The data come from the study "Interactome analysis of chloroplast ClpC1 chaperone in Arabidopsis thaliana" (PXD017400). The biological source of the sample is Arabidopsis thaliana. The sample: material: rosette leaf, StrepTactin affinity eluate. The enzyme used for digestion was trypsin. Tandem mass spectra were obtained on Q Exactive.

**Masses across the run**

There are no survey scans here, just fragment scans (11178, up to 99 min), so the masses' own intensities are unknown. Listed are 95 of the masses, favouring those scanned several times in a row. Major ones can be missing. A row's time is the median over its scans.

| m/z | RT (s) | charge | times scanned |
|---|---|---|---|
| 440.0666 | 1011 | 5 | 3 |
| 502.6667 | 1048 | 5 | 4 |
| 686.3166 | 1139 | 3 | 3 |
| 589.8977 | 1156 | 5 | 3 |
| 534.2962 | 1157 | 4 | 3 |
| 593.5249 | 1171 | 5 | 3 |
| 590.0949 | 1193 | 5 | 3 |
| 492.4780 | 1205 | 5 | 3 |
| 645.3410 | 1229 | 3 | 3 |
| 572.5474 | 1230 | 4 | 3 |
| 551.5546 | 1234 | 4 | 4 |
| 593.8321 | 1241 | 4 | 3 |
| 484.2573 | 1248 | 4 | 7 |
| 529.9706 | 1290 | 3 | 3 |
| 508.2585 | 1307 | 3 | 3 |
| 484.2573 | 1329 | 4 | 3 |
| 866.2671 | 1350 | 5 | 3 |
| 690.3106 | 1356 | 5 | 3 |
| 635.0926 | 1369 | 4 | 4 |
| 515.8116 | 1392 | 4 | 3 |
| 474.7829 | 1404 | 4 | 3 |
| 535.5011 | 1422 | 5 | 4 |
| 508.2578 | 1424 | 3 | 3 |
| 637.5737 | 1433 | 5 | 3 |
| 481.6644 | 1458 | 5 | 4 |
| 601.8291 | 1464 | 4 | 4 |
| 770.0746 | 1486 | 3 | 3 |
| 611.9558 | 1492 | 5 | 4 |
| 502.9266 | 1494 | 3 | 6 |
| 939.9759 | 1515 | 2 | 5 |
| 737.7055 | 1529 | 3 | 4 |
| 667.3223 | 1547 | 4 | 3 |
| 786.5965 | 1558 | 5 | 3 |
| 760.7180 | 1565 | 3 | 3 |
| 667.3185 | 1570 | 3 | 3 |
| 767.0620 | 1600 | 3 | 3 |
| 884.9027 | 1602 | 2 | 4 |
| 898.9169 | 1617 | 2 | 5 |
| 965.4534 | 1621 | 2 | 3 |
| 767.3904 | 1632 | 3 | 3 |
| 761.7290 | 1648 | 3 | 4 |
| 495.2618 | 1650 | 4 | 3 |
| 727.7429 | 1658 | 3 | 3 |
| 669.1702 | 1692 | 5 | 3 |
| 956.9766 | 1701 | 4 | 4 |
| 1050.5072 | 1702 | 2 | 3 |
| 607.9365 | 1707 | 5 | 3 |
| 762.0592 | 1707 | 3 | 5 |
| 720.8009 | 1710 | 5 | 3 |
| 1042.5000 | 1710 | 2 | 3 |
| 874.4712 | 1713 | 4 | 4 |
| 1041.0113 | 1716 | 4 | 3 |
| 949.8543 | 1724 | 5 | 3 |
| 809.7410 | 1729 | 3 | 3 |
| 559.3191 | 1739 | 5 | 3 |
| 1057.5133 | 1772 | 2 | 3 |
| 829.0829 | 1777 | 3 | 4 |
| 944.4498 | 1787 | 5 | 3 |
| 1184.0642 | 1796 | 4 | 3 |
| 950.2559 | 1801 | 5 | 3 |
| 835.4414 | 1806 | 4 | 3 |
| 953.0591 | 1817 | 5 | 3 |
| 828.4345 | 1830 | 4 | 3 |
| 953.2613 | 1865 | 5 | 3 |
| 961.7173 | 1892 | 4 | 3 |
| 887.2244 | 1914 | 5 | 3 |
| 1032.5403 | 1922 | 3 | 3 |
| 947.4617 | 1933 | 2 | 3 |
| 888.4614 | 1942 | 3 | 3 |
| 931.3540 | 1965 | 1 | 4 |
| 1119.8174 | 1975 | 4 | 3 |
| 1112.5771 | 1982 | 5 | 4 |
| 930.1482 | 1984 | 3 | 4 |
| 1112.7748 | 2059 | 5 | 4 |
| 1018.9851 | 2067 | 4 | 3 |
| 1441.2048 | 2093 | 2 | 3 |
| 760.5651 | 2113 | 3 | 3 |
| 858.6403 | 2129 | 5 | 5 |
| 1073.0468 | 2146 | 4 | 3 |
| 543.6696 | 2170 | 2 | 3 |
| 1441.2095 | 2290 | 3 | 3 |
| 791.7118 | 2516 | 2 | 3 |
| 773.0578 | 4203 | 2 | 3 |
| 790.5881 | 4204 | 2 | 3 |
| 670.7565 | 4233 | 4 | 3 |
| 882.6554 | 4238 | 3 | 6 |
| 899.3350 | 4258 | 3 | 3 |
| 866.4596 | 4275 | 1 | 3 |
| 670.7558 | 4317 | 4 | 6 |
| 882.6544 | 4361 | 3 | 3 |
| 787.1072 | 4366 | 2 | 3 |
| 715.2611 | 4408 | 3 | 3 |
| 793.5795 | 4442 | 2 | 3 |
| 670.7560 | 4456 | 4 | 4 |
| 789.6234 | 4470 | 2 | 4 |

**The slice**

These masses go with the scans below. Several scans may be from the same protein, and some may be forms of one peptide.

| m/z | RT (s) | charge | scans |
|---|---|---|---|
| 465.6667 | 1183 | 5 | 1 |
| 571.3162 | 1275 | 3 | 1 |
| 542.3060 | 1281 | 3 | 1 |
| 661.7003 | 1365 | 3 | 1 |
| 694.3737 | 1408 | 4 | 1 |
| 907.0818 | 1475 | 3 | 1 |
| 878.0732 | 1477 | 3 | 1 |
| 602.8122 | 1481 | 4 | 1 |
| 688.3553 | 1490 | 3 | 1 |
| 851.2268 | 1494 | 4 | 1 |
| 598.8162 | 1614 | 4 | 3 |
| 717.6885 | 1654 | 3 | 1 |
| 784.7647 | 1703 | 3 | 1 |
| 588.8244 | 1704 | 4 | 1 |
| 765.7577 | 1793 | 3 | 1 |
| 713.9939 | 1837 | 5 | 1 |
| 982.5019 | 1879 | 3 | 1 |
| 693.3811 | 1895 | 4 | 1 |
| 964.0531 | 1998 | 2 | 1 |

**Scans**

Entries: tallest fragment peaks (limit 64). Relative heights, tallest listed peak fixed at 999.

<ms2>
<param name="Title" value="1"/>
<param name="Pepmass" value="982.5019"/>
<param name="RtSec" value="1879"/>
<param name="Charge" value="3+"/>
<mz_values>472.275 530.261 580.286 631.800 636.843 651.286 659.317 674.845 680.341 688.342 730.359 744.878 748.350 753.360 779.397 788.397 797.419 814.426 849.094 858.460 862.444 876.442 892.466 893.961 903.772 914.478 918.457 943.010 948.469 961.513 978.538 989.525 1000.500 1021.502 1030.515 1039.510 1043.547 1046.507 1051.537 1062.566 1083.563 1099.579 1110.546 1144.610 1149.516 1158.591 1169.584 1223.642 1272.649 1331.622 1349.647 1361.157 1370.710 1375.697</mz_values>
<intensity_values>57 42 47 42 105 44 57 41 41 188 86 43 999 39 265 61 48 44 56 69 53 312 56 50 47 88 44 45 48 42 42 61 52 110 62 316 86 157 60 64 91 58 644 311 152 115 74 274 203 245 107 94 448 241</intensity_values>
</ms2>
Candidates:
1. IIGFDNTRQVQCISFIAYKPPSFTEA [very likely, 90%]
Identified fragments: y6 651.286, y7 +P 748.350, y8 +K 876.442, y9 +Y 1039.510, y10 +A 1110.546, y11 +I 1223.642, y12 +F 1370.710, b10 1144.610, b11 +Q 1272.649, b11^2+ 636.843, b12 +C 1375.697, b12^2+ 688.342, b13^2+ +I 744.878, b14^2+ +S 788.397, b19^2+ 1099.579, y9-H2O 1021.502, b14-H2O^2+ 779.397, int. PPSFT 530.261

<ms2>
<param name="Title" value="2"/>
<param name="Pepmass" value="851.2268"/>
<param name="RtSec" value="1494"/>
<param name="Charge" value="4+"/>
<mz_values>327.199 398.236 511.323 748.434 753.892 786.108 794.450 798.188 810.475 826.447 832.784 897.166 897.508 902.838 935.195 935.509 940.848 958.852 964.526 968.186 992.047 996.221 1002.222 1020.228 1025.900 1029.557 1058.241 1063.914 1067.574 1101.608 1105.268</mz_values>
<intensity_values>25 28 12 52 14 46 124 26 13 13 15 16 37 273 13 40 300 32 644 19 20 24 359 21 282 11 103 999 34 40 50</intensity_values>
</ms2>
Candidates:
1. VINALANPIDGRGKISASESRLIESPAPGIISR [very likely, 90%]
Identified fragments: y8 810.475, y9 +S 897.508, y14^2+ 748.434, y18^2+ 935.509, y19^2+ +I 992.047, y23^3+ 794.450, y24^3+ +D 832.784, y26^3+ +PI 902.838, y27^3+ +N 940.848, y28^3+ +A 964.526, y29^3+ +L 1002.222, y30^3+ +A 1025.900, y31^3+ +N 1063.914, y31^4+ 798.188, y32^3+ +I 1101.608, b3 +VIN 327.199, b4 +A 398.236, b5 +L 511.323, b26^3+ 897.166

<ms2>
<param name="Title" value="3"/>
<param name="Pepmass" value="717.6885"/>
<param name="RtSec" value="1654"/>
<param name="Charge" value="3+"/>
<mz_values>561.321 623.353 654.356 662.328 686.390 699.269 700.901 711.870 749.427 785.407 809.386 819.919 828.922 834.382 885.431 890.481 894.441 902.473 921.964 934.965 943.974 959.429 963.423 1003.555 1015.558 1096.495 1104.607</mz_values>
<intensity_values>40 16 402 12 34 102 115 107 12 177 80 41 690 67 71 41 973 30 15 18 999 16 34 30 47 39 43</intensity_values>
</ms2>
Candidates:
1. TYVMSFDGETLQRYATIR [very likely, 90%]
Identified fragments: y5 623.353, y9^2+ 561.321, y11^2+ +GE 654.356, y12^2+ +D 711.870, y13^2+ +F 785.407, y14^2+ +S 828.922, y15^2+ +M 894.441, y16^2+ +V 943.974, y7-NH3 890.481, y8-NH3 1003.555, y9-NH3 1104.607, y14-H2O^2+ 819.919, y15-H2O^2+ 885.431, y16-H2O^2+ 934.965

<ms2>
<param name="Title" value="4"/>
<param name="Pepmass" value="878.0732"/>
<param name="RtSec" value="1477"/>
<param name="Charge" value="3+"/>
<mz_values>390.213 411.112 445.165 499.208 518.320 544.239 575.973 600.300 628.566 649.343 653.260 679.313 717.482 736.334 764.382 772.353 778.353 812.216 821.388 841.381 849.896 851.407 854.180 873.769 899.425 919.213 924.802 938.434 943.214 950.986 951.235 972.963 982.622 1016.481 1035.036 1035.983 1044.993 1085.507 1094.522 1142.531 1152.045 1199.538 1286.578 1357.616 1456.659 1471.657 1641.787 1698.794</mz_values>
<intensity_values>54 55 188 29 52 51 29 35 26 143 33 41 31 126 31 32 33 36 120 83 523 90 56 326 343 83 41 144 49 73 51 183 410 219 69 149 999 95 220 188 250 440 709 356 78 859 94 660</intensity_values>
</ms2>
Candidates:
1. SNQDVGSFVGGINASGGFSSDMKQSR [near certain, 99%]
Identified fragments: y3 +QSR 390.213, y5 +MK 649.343, y6 +D 764.382, y7 +S 851.407, y8 +S 938.434, y9 +F 1085.507, y10 +G 1142.531, y11 +G 1199.538, y12 +S 1286.578, y13 +A 1357.616, y13^2+ 679.313, y14 +N 1471.657, y14^2+ 736.334, y16 +GI 1641.787, y16^2+ 821.388, y17 +G 1698.794, y17^2+ 849.896, y18^2+ +V 899.425, y19^2+ +F 972.963, y20^2+ +S 1016.481, y21^2+ +G 1044.993, y22^2+ +V 1094.522, y23^2+ +D 1152.045, b4 445.165, b5 +V 544.239, y17-NH3^2+ 841.381, y21-H2O^2+ 1035.983

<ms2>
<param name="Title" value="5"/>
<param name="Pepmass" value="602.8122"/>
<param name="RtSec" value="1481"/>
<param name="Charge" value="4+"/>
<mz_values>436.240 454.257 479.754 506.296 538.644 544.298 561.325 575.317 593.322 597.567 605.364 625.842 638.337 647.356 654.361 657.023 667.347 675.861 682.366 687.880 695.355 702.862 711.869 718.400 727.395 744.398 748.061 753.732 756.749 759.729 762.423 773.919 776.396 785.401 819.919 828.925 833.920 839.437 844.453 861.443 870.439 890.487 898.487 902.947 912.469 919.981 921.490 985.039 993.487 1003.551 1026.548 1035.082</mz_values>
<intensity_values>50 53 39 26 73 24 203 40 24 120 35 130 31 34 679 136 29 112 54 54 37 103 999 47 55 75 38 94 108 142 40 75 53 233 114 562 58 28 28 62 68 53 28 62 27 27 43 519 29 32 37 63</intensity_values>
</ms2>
Relative to scan 3, the neutral mass is about 257.18 Da heavier. Recurring here: that scan's y9^2+, y11^2+, y12^2+, y13^2+ and y14^2+.
Candidates:
1. LKTYVM(+15.99)SFDGETLQRYATIR [very likely, 90%]
Identified fragments: y7^2+ 454.257, y9^2+ +TL 561.325, y10^2+ +E 625.842, y11^2+ +G 654.361, y12^2+ +D 711.869, y13^2+ +F 785.401, y14^2+ +S 828.925, b4 506.296, b5 +V 605.364, b7 +M(+15.99)S 839.437, y6-NH3 762.423, y7-NH3 890.487, y8-NH3 1003.551, y12-H2O^2+ 702.862, y13-H2O^2+ 776.396, y14-H2O^2+ 819.919

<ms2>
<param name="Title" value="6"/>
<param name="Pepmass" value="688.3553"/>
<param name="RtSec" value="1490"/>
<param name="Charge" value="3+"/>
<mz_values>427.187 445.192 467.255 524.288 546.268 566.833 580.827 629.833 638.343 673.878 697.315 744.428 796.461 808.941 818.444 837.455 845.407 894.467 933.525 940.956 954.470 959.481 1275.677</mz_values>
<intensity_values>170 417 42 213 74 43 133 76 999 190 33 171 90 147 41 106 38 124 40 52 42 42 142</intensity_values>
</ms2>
Candidates:
1. IQVRLGEHNIDVLEGNEQ [near certain, 99%]
Identified fragments: b7 796.461, b8 +H 933.525, b9^2+ +N 524.288, b10^2+ +I 580.827, b11 +D 1275.677, b11^2+ 638.343, b13^2+ +VL 744.428, b14^2+ +E 808.941, b15^2+ +G 837.455, b16^2+ +N 894.467, b11-NH3^2+ 629.833

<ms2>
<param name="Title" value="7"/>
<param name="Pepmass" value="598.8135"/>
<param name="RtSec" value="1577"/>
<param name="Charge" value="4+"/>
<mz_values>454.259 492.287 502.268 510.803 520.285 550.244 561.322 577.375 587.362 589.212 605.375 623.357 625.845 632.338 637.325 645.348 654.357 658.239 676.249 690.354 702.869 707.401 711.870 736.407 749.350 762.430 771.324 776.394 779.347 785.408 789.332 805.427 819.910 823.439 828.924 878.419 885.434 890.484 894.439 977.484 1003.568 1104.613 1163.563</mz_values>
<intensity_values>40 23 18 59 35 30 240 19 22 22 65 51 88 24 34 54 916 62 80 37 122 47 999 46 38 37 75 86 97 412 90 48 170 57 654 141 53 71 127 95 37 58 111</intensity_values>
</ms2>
Compared with scan 5, the neutral mass is about 15.99 Da lighter. Recurring here: that scan's b5, y7^2+, y9^2+, y10^2+, y11^2+, y12^2+, y13^2+ and y14^2+. Moved by the same mass: that scan's b7 to 823.439.
Candidates:
1. LKTYVMSFDGETLQRYATIR [near certain, 99%]
Identified fragments: y5 623.357, y7^2+ +QR 454.259, y8^2+ +L 510.803, y9^2+ +T 561.322, y10^2+ +E 625.845, y11^2+ +G 654.357, y12^2+ +D 711.870, y13^2+ +F 785.408, y14^2+ +S 828.924, y15^2+ +M 894.439, b5 605.375, b6 +M 736.407, b7 +S 823.439, b15^2+ 885.434, y6-NH3 762.430, y7-NH3 890.484, y8-NH3 1003.568, y9-NH3 1104.613, y11-H2O^2+ 645.348, y12-H2O^2+ 702.869, y13-H2O^2+ 776.394, y14-H2O^2+ 819.910, b5-H2O 587.362, b7-H2O 805.427, a5 577.375

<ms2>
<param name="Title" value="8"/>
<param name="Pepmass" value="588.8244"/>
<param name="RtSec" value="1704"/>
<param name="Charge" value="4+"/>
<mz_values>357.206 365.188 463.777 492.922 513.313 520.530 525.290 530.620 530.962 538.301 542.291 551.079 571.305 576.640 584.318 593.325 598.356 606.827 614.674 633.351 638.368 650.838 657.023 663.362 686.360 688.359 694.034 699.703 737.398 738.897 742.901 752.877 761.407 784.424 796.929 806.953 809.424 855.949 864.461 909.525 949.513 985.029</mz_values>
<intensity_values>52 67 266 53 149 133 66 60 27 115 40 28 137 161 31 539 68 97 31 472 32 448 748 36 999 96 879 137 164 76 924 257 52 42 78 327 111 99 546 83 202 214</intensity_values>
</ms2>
Candidates:
1. AALQAGIDKLADC(+57.02)VGLTLGPRGR [near certain, 99%]
Identified fragments: y9^2+ 463.777, y10^2+ +V 513.313, y11^2+ +C(+57.02) 593.325, y12^2+ +D 650.838, y13^2+ +A 686.360, y14^2+ +L 742.901, y15^2+ +K 806.953, y15^3+ 538.301, y16^2+ +D 864.461, y16^3+ 576.640, y18^2+ +GI 949.513, y18^3+ 633.351, y19^2+ +A 985.029, y19^3+ 657.023, y20^3+ +Q 699.703, y21^3+ +L 737.398, b12^2+ 584.318, y5-NH3 525.290, y6-NH3 638.368, y9-NH3 909.525, y16-NH3^2+ 855.949

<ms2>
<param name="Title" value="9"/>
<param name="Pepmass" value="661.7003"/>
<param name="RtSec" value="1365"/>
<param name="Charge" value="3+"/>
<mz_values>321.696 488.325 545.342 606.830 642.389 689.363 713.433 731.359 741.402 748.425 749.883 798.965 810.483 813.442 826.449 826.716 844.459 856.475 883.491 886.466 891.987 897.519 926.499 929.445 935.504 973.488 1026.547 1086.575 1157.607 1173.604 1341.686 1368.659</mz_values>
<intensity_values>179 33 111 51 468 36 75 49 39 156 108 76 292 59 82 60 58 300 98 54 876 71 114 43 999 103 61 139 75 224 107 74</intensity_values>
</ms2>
Against scan 2, the neutral mass is about 1418.80 Da lighter. The peaks in common include scan 2's y8, y9, y14^2+ and y18^2+.
Candidates:
1. ISASESRLIESPAPGIISR [near certain, 99%]
Identified fragments: y4 488.325, y5 +G 545.342, y6 +P 642.389, y6^2+ 321.696, y7 +A 713.433, y8 +P 810.483, y9 +S 897.519, y10 +E 1026.547, y14^2+ 748.425, y16^2+ +SE 856.475, y17^2+ +A 891.987, y18^2+ +S 935.504, b7 731.359, b8 +L 844.459, b10 +IE 1086.575, b11 +S 1173.604, b13 +PA 1341.686, y17-NH3^2+ 883.491, y18-H2O^2+ 926.499, b8-H2O 826.449

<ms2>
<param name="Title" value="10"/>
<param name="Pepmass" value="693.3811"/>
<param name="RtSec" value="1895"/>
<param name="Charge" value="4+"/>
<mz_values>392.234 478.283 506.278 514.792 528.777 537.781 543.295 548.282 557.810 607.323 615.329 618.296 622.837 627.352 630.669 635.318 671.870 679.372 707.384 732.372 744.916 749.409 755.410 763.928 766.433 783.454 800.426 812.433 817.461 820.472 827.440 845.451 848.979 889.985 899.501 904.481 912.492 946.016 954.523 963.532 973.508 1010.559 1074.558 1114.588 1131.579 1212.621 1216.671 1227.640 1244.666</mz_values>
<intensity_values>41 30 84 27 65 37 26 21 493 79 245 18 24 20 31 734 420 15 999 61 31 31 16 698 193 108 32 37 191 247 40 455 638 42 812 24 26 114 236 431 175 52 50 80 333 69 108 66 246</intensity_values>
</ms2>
Candidates:
1. RSVYEPLQTGLIAIDSMIPIGRGQR [near certain, 99%]
Identified fragments: y7 783.454, y7^2+ 392.234, y10^2+ +SMI 557.810, y11^2+ +D 615.329, y12^2+ +I 671.870, y13^2+ +A 707.384, y14^2+ +I 763.928, y15^2+ +L 820.472, y16^2+ +G 848.979, y17^2+ +T 899.501, y18^2+ +Q 963.532, b4 506.278, b5 +E 635.318, b6 +P 732.372, b7 +L 845.451, b8 +Q 973.508, b9 +T 1074.558, b9^2+ 537.781, b10 +G 1131.579, b11 +L 1244.666, b11^2+ 622.837, b12^2+ +I 679.372, y7-NH3 766.433, y9-NH3 1010.559, y11-NH3 1212.621, y14-NH3^2+ 755.410, y18-H2O^2+ 954.523, b5-NH3 618.296, b7-H2O 827.440, b9-H2O^2+ 528.777, b11-NH3 1227.640, a5 607.323, a7 817.461, a11 1216.671

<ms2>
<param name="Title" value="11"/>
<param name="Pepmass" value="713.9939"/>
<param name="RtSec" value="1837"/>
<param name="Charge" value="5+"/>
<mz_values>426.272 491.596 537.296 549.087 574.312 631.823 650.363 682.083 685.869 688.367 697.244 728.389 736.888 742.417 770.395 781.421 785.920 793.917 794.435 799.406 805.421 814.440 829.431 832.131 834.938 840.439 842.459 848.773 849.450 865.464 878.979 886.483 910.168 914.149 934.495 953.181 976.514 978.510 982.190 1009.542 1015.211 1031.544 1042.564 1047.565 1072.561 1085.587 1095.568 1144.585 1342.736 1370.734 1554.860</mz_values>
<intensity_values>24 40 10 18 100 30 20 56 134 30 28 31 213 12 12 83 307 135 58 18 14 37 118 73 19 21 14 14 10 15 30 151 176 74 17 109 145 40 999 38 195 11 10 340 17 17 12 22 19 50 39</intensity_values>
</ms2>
Candidates:
1. IAQIPVSEAYLGRVINALANPIDGRGKISASESR [very likely, 90%]
Identified fragments: y9 934.495, y11^2+ +GR 574.312, y12^2+ +D 631.823, y13^2+ +I 688.367, y14^2+ +P 736.888, y14^3+ 491.596, y15^2+ +N 793.917, y16^2+ +A 829.431, y19^2+ +NAL 978.510, y23^3+ 794.435, y24^3+ +L 832.131, y25^3+ +Y 886.483, y26^3+ +A 910.168, y27^3+ +E 953.181, y28^3+ +S 982.190, y29^3+ +V 1015.211, y30^3+ +P 1047.565, b4 426.272, b10 1072.561, y10-NH3^2+ 537.296, y14-NH3^2+ 728.389

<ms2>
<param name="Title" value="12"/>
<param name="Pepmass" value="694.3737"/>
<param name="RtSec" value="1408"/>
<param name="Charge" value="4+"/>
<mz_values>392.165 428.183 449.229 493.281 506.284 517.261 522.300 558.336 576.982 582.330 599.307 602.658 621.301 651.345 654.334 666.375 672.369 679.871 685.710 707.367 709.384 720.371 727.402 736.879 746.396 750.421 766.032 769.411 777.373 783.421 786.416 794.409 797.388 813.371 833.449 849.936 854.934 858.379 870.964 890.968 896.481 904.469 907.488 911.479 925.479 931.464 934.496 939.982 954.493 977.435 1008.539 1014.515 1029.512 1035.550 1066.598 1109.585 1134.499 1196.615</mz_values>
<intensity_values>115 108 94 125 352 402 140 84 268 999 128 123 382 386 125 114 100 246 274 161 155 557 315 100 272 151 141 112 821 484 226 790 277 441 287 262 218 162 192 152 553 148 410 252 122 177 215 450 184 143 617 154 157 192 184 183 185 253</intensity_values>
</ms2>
Candidates:
1. DNVRNIAIVAHVDHGKTTLVDSMLR [near certain, 99%]
Identified fragments: y4 506.284, y5 +D 621.301, y6 +V 720.371, y7 +L 833.449, y8 +T 934.496, y9 +T 1035.550, y10^2+ +K 582.330, y13^2+ +DHG 736.879, y14^2+ +V 786.416, y15^2+ +H 854.934, y17^2+ +VA 939.982, b7 783.421, b8 +I 896.481, b10 +VA 1066.598, b13^2+ +HVD 709.384, b19^3+ 685.710, y17-NH3^2+ 931.464, b14-NH3^2+ 769.411

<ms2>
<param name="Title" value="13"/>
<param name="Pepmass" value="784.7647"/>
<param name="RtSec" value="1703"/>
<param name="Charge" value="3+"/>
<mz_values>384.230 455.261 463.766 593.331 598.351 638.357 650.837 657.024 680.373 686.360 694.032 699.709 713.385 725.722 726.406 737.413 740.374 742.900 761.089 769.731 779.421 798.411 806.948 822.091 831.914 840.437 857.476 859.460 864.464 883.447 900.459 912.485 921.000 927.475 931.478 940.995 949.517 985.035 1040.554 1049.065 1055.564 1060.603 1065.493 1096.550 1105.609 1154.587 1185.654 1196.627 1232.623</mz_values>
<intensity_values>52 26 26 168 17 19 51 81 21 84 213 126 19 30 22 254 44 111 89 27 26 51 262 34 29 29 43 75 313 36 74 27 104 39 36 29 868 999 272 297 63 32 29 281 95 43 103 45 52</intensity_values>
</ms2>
The same neutral mass as scan 8, at another charge and at about the same time. Recurring here: scan 8's y12^2+, y13^2+, y14^2+, y15^2+, y16^2+, y18^2+, y19^2+ and y20^3+.
Candidates:
1. AALQAGIDKLADC(+57.02)VGLTLGPRGR [near certain, 99%]
Identified fragments: y11 1185.654, y11^2+ 593.331, y12^2+ +D 650.837, y13^2+ +A 686.360, y14^2+ +L 742.900, y15^2+ +K 806.948, y16^2+ +D 864.464, y17^2+ +I 921.000, y18^2+ +G 949.517, y19^2+ +A 985.035, y20^2+ +Q 1049.065, y20^3+ 699.709, y21^2+ +L 1105.609, y22^3+ +A 761.089, b4 384.230, b5 +A 455.261, y17-NH3^2+ 912.485, y18-NH3^2+ 940.995, y20-NH3^2+ 1040.554, b17-H2O^2+ 840.437

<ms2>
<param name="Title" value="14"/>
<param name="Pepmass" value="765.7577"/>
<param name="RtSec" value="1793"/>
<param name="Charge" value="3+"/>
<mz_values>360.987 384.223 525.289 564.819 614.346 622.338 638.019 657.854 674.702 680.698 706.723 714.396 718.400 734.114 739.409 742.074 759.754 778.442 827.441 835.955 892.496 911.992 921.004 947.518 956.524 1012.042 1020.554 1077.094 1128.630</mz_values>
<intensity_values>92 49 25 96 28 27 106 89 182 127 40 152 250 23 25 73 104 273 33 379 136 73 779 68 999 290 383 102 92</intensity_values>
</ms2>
Relative to scan 8, this peptide measures about 57.02 Da lighter. Shifted by that mass, divided by the ion's charge: scan 8's y11^2+ to 564.819, y12^2+ to 622.338, y13^2+ to 657.854, y14^2+ to 714.396, y15^2+ to 778.442.
Candidates:
1. AALQAGIDKLADCVGLTLGPRGR [near certain, 99%]
Identified fragments: y11 1128.630, y11^2+ 564.819, y12^2+ +D 622.338, y13^2+ +A 657.854, y14^2+ +L 714.396, y15^2+ +K 778.442, y16^2+ +D 835.955, y17^2+ +I 892.496, y18^2+ +G 921.004, y19^2+ +A 956.524, y20^2+ +Q 1020.554, y21^2+ +L 1077.094, y21^3+ 718.400, y22^3+ +A 742.074, b4 384.223, y5-NH3 525.289, y16-NH3^2+ 827.441, y18-H2O^2+ 911.992, y19-H2O^2+ 947.518, y20-NH3^2+ 1012.042, p-H2O^3+ 759.754

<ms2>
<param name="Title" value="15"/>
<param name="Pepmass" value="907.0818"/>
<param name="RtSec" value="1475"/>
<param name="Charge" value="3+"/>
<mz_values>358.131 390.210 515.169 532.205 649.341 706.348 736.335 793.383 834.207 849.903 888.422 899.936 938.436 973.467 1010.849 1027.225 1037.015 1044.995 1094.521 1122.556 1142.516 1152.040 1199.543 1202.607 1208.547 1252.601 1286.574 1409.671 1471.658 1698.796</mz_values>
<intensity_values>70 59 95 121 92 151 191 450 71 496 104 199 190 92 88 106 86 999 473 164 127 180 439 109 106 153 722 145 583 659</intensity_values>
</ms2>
Relative to scan 4, this peptide measures about 87.03 Da heavier. The peaks in common include that scan's y12, y14, y14^2+, y17, y17^2+, y21^2+, y22^2+ and y23^2+.
Candidates:
1. SSNQDVGSFVGGINASGGFSSDMKQSR [very likely, 90%]
Identified fragments: y3 +QSR 390.210, y5 +MK 649.341, y8 +SSD 938.436, y10 +GF 1142.516, y11 +G 1199.543, y12 +S 1286.574, y14 +NA 1471.658, y14^2+ 736.335, y17 +GGI 1698.796, y17^2+ 849.903, y21^2+ 1044.995, y22^2+ +V 1094.521, y23^2+ +D 1152.040, b5 532.205, b5-NH3 515.169

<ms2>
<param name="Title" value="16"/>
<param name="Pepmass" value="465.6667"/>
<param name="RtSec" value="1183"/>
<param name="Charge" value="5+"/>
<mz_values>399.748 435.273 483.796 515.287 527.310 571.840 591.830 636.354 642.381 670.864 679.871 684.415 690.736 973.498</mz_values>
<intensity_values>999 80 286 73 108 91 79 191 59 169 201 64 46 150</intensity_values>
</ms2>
Candidates:
1. GKISASESRLIESPAPGIISRR [very likely, 90%]
Identified fragments: y7^2+ 399.748, y8^2+ +A 435.273, y9^2+ +P 483.796, y10^2+ +S 527.310, y11^2+ +E 591.830, b10^2+ 515.287, b11^2+ +I 571.840, b12^2+ +E 636.354, b13^2+ +S 679.871, y6-NH3 684.415, b13-H2O^2+ 670.864

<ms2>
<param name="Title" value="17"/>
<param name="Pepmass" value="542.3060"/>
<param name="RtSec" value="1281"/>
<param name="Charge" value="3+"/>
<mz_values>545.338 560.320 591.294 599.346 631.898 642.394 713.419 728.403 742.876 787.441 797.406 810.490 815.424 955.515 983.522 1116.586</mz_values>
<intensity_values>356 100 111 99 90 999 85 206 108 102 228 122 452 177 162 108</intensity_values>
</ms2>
Against scan 9, the neutral mass is about 358.18 Da lighter. Shared peaks include that scan's y5, y6, y7 and y8. Shifted by that mass: scan 9's b10 to 728.403 (b6 here), b11 to 815.424 (b7 here), b13 to 983.522 (b9 here).
Candidates:
1. ESRLIESPAPGIISR [very likely, 90%]
Identified fragments: y5 545.338, y6 +P 642.394, y7 +A 713.419, y8 +P 810.490, b5 599.346, b6 +E 728.403, b7 +S 815.424, b9 +PA 983.522, b7-H2O 797.406, a9 955.515

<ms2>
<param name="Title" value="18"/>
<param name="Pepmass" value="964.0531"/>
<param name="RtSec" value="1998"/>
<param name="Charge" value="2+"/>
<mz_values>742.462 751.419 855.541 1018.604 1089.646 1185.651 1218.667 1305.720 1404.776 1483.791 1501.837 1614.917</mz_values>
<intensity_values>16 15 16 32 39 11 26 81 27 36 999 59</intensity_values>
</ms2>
Candidates:
1. IAQIPVSEAYLGRVINAL [near certain, 99%]
Identified fragments: y7 742.462, y8 +L 855.541, y9 +Y 1018.604, y10 +A 1089.646, y11 +E 1218.667, y12 +S 1305.720, y13 +V 1404.776, y14 +P 1501.837, y14^2+ 751.419, y15 +I 1614.917, b11 1185.651

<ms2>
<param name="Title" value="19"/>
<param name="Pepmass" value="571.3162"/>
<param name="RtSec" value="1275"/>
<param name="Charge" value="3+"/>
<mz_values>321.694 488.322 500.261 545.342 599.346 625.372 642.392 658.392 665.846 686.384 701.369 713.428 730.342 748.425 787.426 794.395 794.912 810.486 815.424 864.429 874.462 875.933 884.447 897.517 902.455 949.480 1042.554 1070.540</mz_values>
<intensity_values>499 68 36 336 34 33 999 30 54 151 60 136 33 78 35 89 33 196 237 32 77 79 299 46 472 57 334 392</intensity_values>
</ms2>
Against scan 17, the neutral mass is about 87.03 Da heavier. The peaks in common include scan 17's y5, y6, y7 and y8. Moved by the same mass: scan 17's b5 to 686.384 (b6 here), b6 to 815.424 (b7 here), b7 to 902.455 (b8 here), b9 to 1070.540 (b10 here).
Candidates:
1. SESRLIESPAPGIISR [near certain, 99%]
Identified fragments: y4 488.322, y5 +G 545.342, y6 +P 642.392, y6^2+ 321.694, y7 +A 713.428, y8 +P 810.486, y9 +S 897.517, y14^2+ 748.425, b6 686.384, b7 +E 815.424, b8 +S 902.455, b9^2+ +P 500.261, b10 +A 1070.540, y6-NH3 625.372, b8-H2O 884.447, a6 658.392, a7 787.426, a8 874.462, a10 1042.554

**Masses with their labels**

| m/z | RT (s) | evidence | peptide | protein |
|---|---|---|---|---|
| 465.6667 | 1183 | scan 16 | GKISASESRLIESPAPGIISRR | atpA |
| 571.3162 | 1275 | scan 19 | SESRLIESPAPGIISR | atpA |
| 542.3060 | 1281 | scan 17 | ESRLIESPAPGIISR | atpA |
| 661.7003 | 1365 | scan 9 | ISASESRLIESPAPGIISR | atpA |
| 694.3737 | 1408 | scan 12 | DNVRNIAIVAHVDHGKTTLVDSMLR | SVR3 |
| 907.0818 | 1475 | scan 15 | SSNQDVGSFVGGINASGGFSSDMKQSR | Alanine-tRNA ligase, putative (DUF760) (Q9LP80) |
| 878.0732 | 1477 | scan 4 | SNQDVGSFVGGINASGGFSSDMKQSR | Alanine-tRNA ligase, putative (DUF760) (Q9LP80) |
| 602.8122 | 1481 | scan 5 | LKTYVM(+15.99)SFDGETLQRYATIR | Alanine-tRNA ligase, putative (DUF760) (Q9LP80) |
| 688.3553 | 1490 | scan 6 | IQVRLGEHNIDVLEGNEQ | Trypsin (P00761) of Sus scrofa, a contaminant |
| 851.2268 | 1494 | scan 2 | VINALANPIDGRGKISASESRLIESPAPGIISR | atpA |
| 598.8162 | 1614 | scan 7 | LKTYVMSFDGETLQRYATIR | Alanine-tRNA ligase, putative (DUF760) (Q9LP80) |
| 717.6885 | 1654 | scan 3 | TYVMSFDGETLQRYATIR | Alanine-tRNA ligase, putative (DUF760) (Q9LP80) |
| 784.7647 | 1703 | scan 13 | AALQAGIDKLADC(+57.02)VGLTLGPRGR | CPN60A1 |
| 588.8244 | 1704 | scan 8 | AALQAGIDKLADC(+57.02)VGLTLGPRGR | CPN60A1 |
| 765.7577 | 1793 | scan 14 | AALQAGIDKLADCVGLTLGPRGR | CPN60A1 |
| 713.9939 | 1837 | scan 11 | IAQIPVSEAYLGRVINALANPIDGRGKISASESR | atpA |
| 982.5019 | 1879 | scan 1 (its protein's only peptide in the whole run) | IIGFDNTRQVQCISFIAYKPPSFTEA | RBCS-2B (or a close relative) (rests on one peptide) |
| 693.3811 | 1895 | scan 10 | RSVYEPLQTGLIAIDSMIPIGRGQR | atpA |
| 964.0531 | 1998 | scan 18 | IAQIPVSEAYLGRVINAL | atpA |

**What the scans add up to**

- Scans 2, 9, 10, 11, 16, 17, 18 and 19: 8 peptides of ATP synthase subunit alpha, chloroplastic (atpA, P56757). These scans cover residues 95-165 of its 507 residues.
- Scans 3, 4, 5, 7 and 15: 4 peptides of Alanine-tRNA ligase, putative (DUF760) (At1g48450, Q9LP80). These scans cover residues 303-349 of its 423 residues.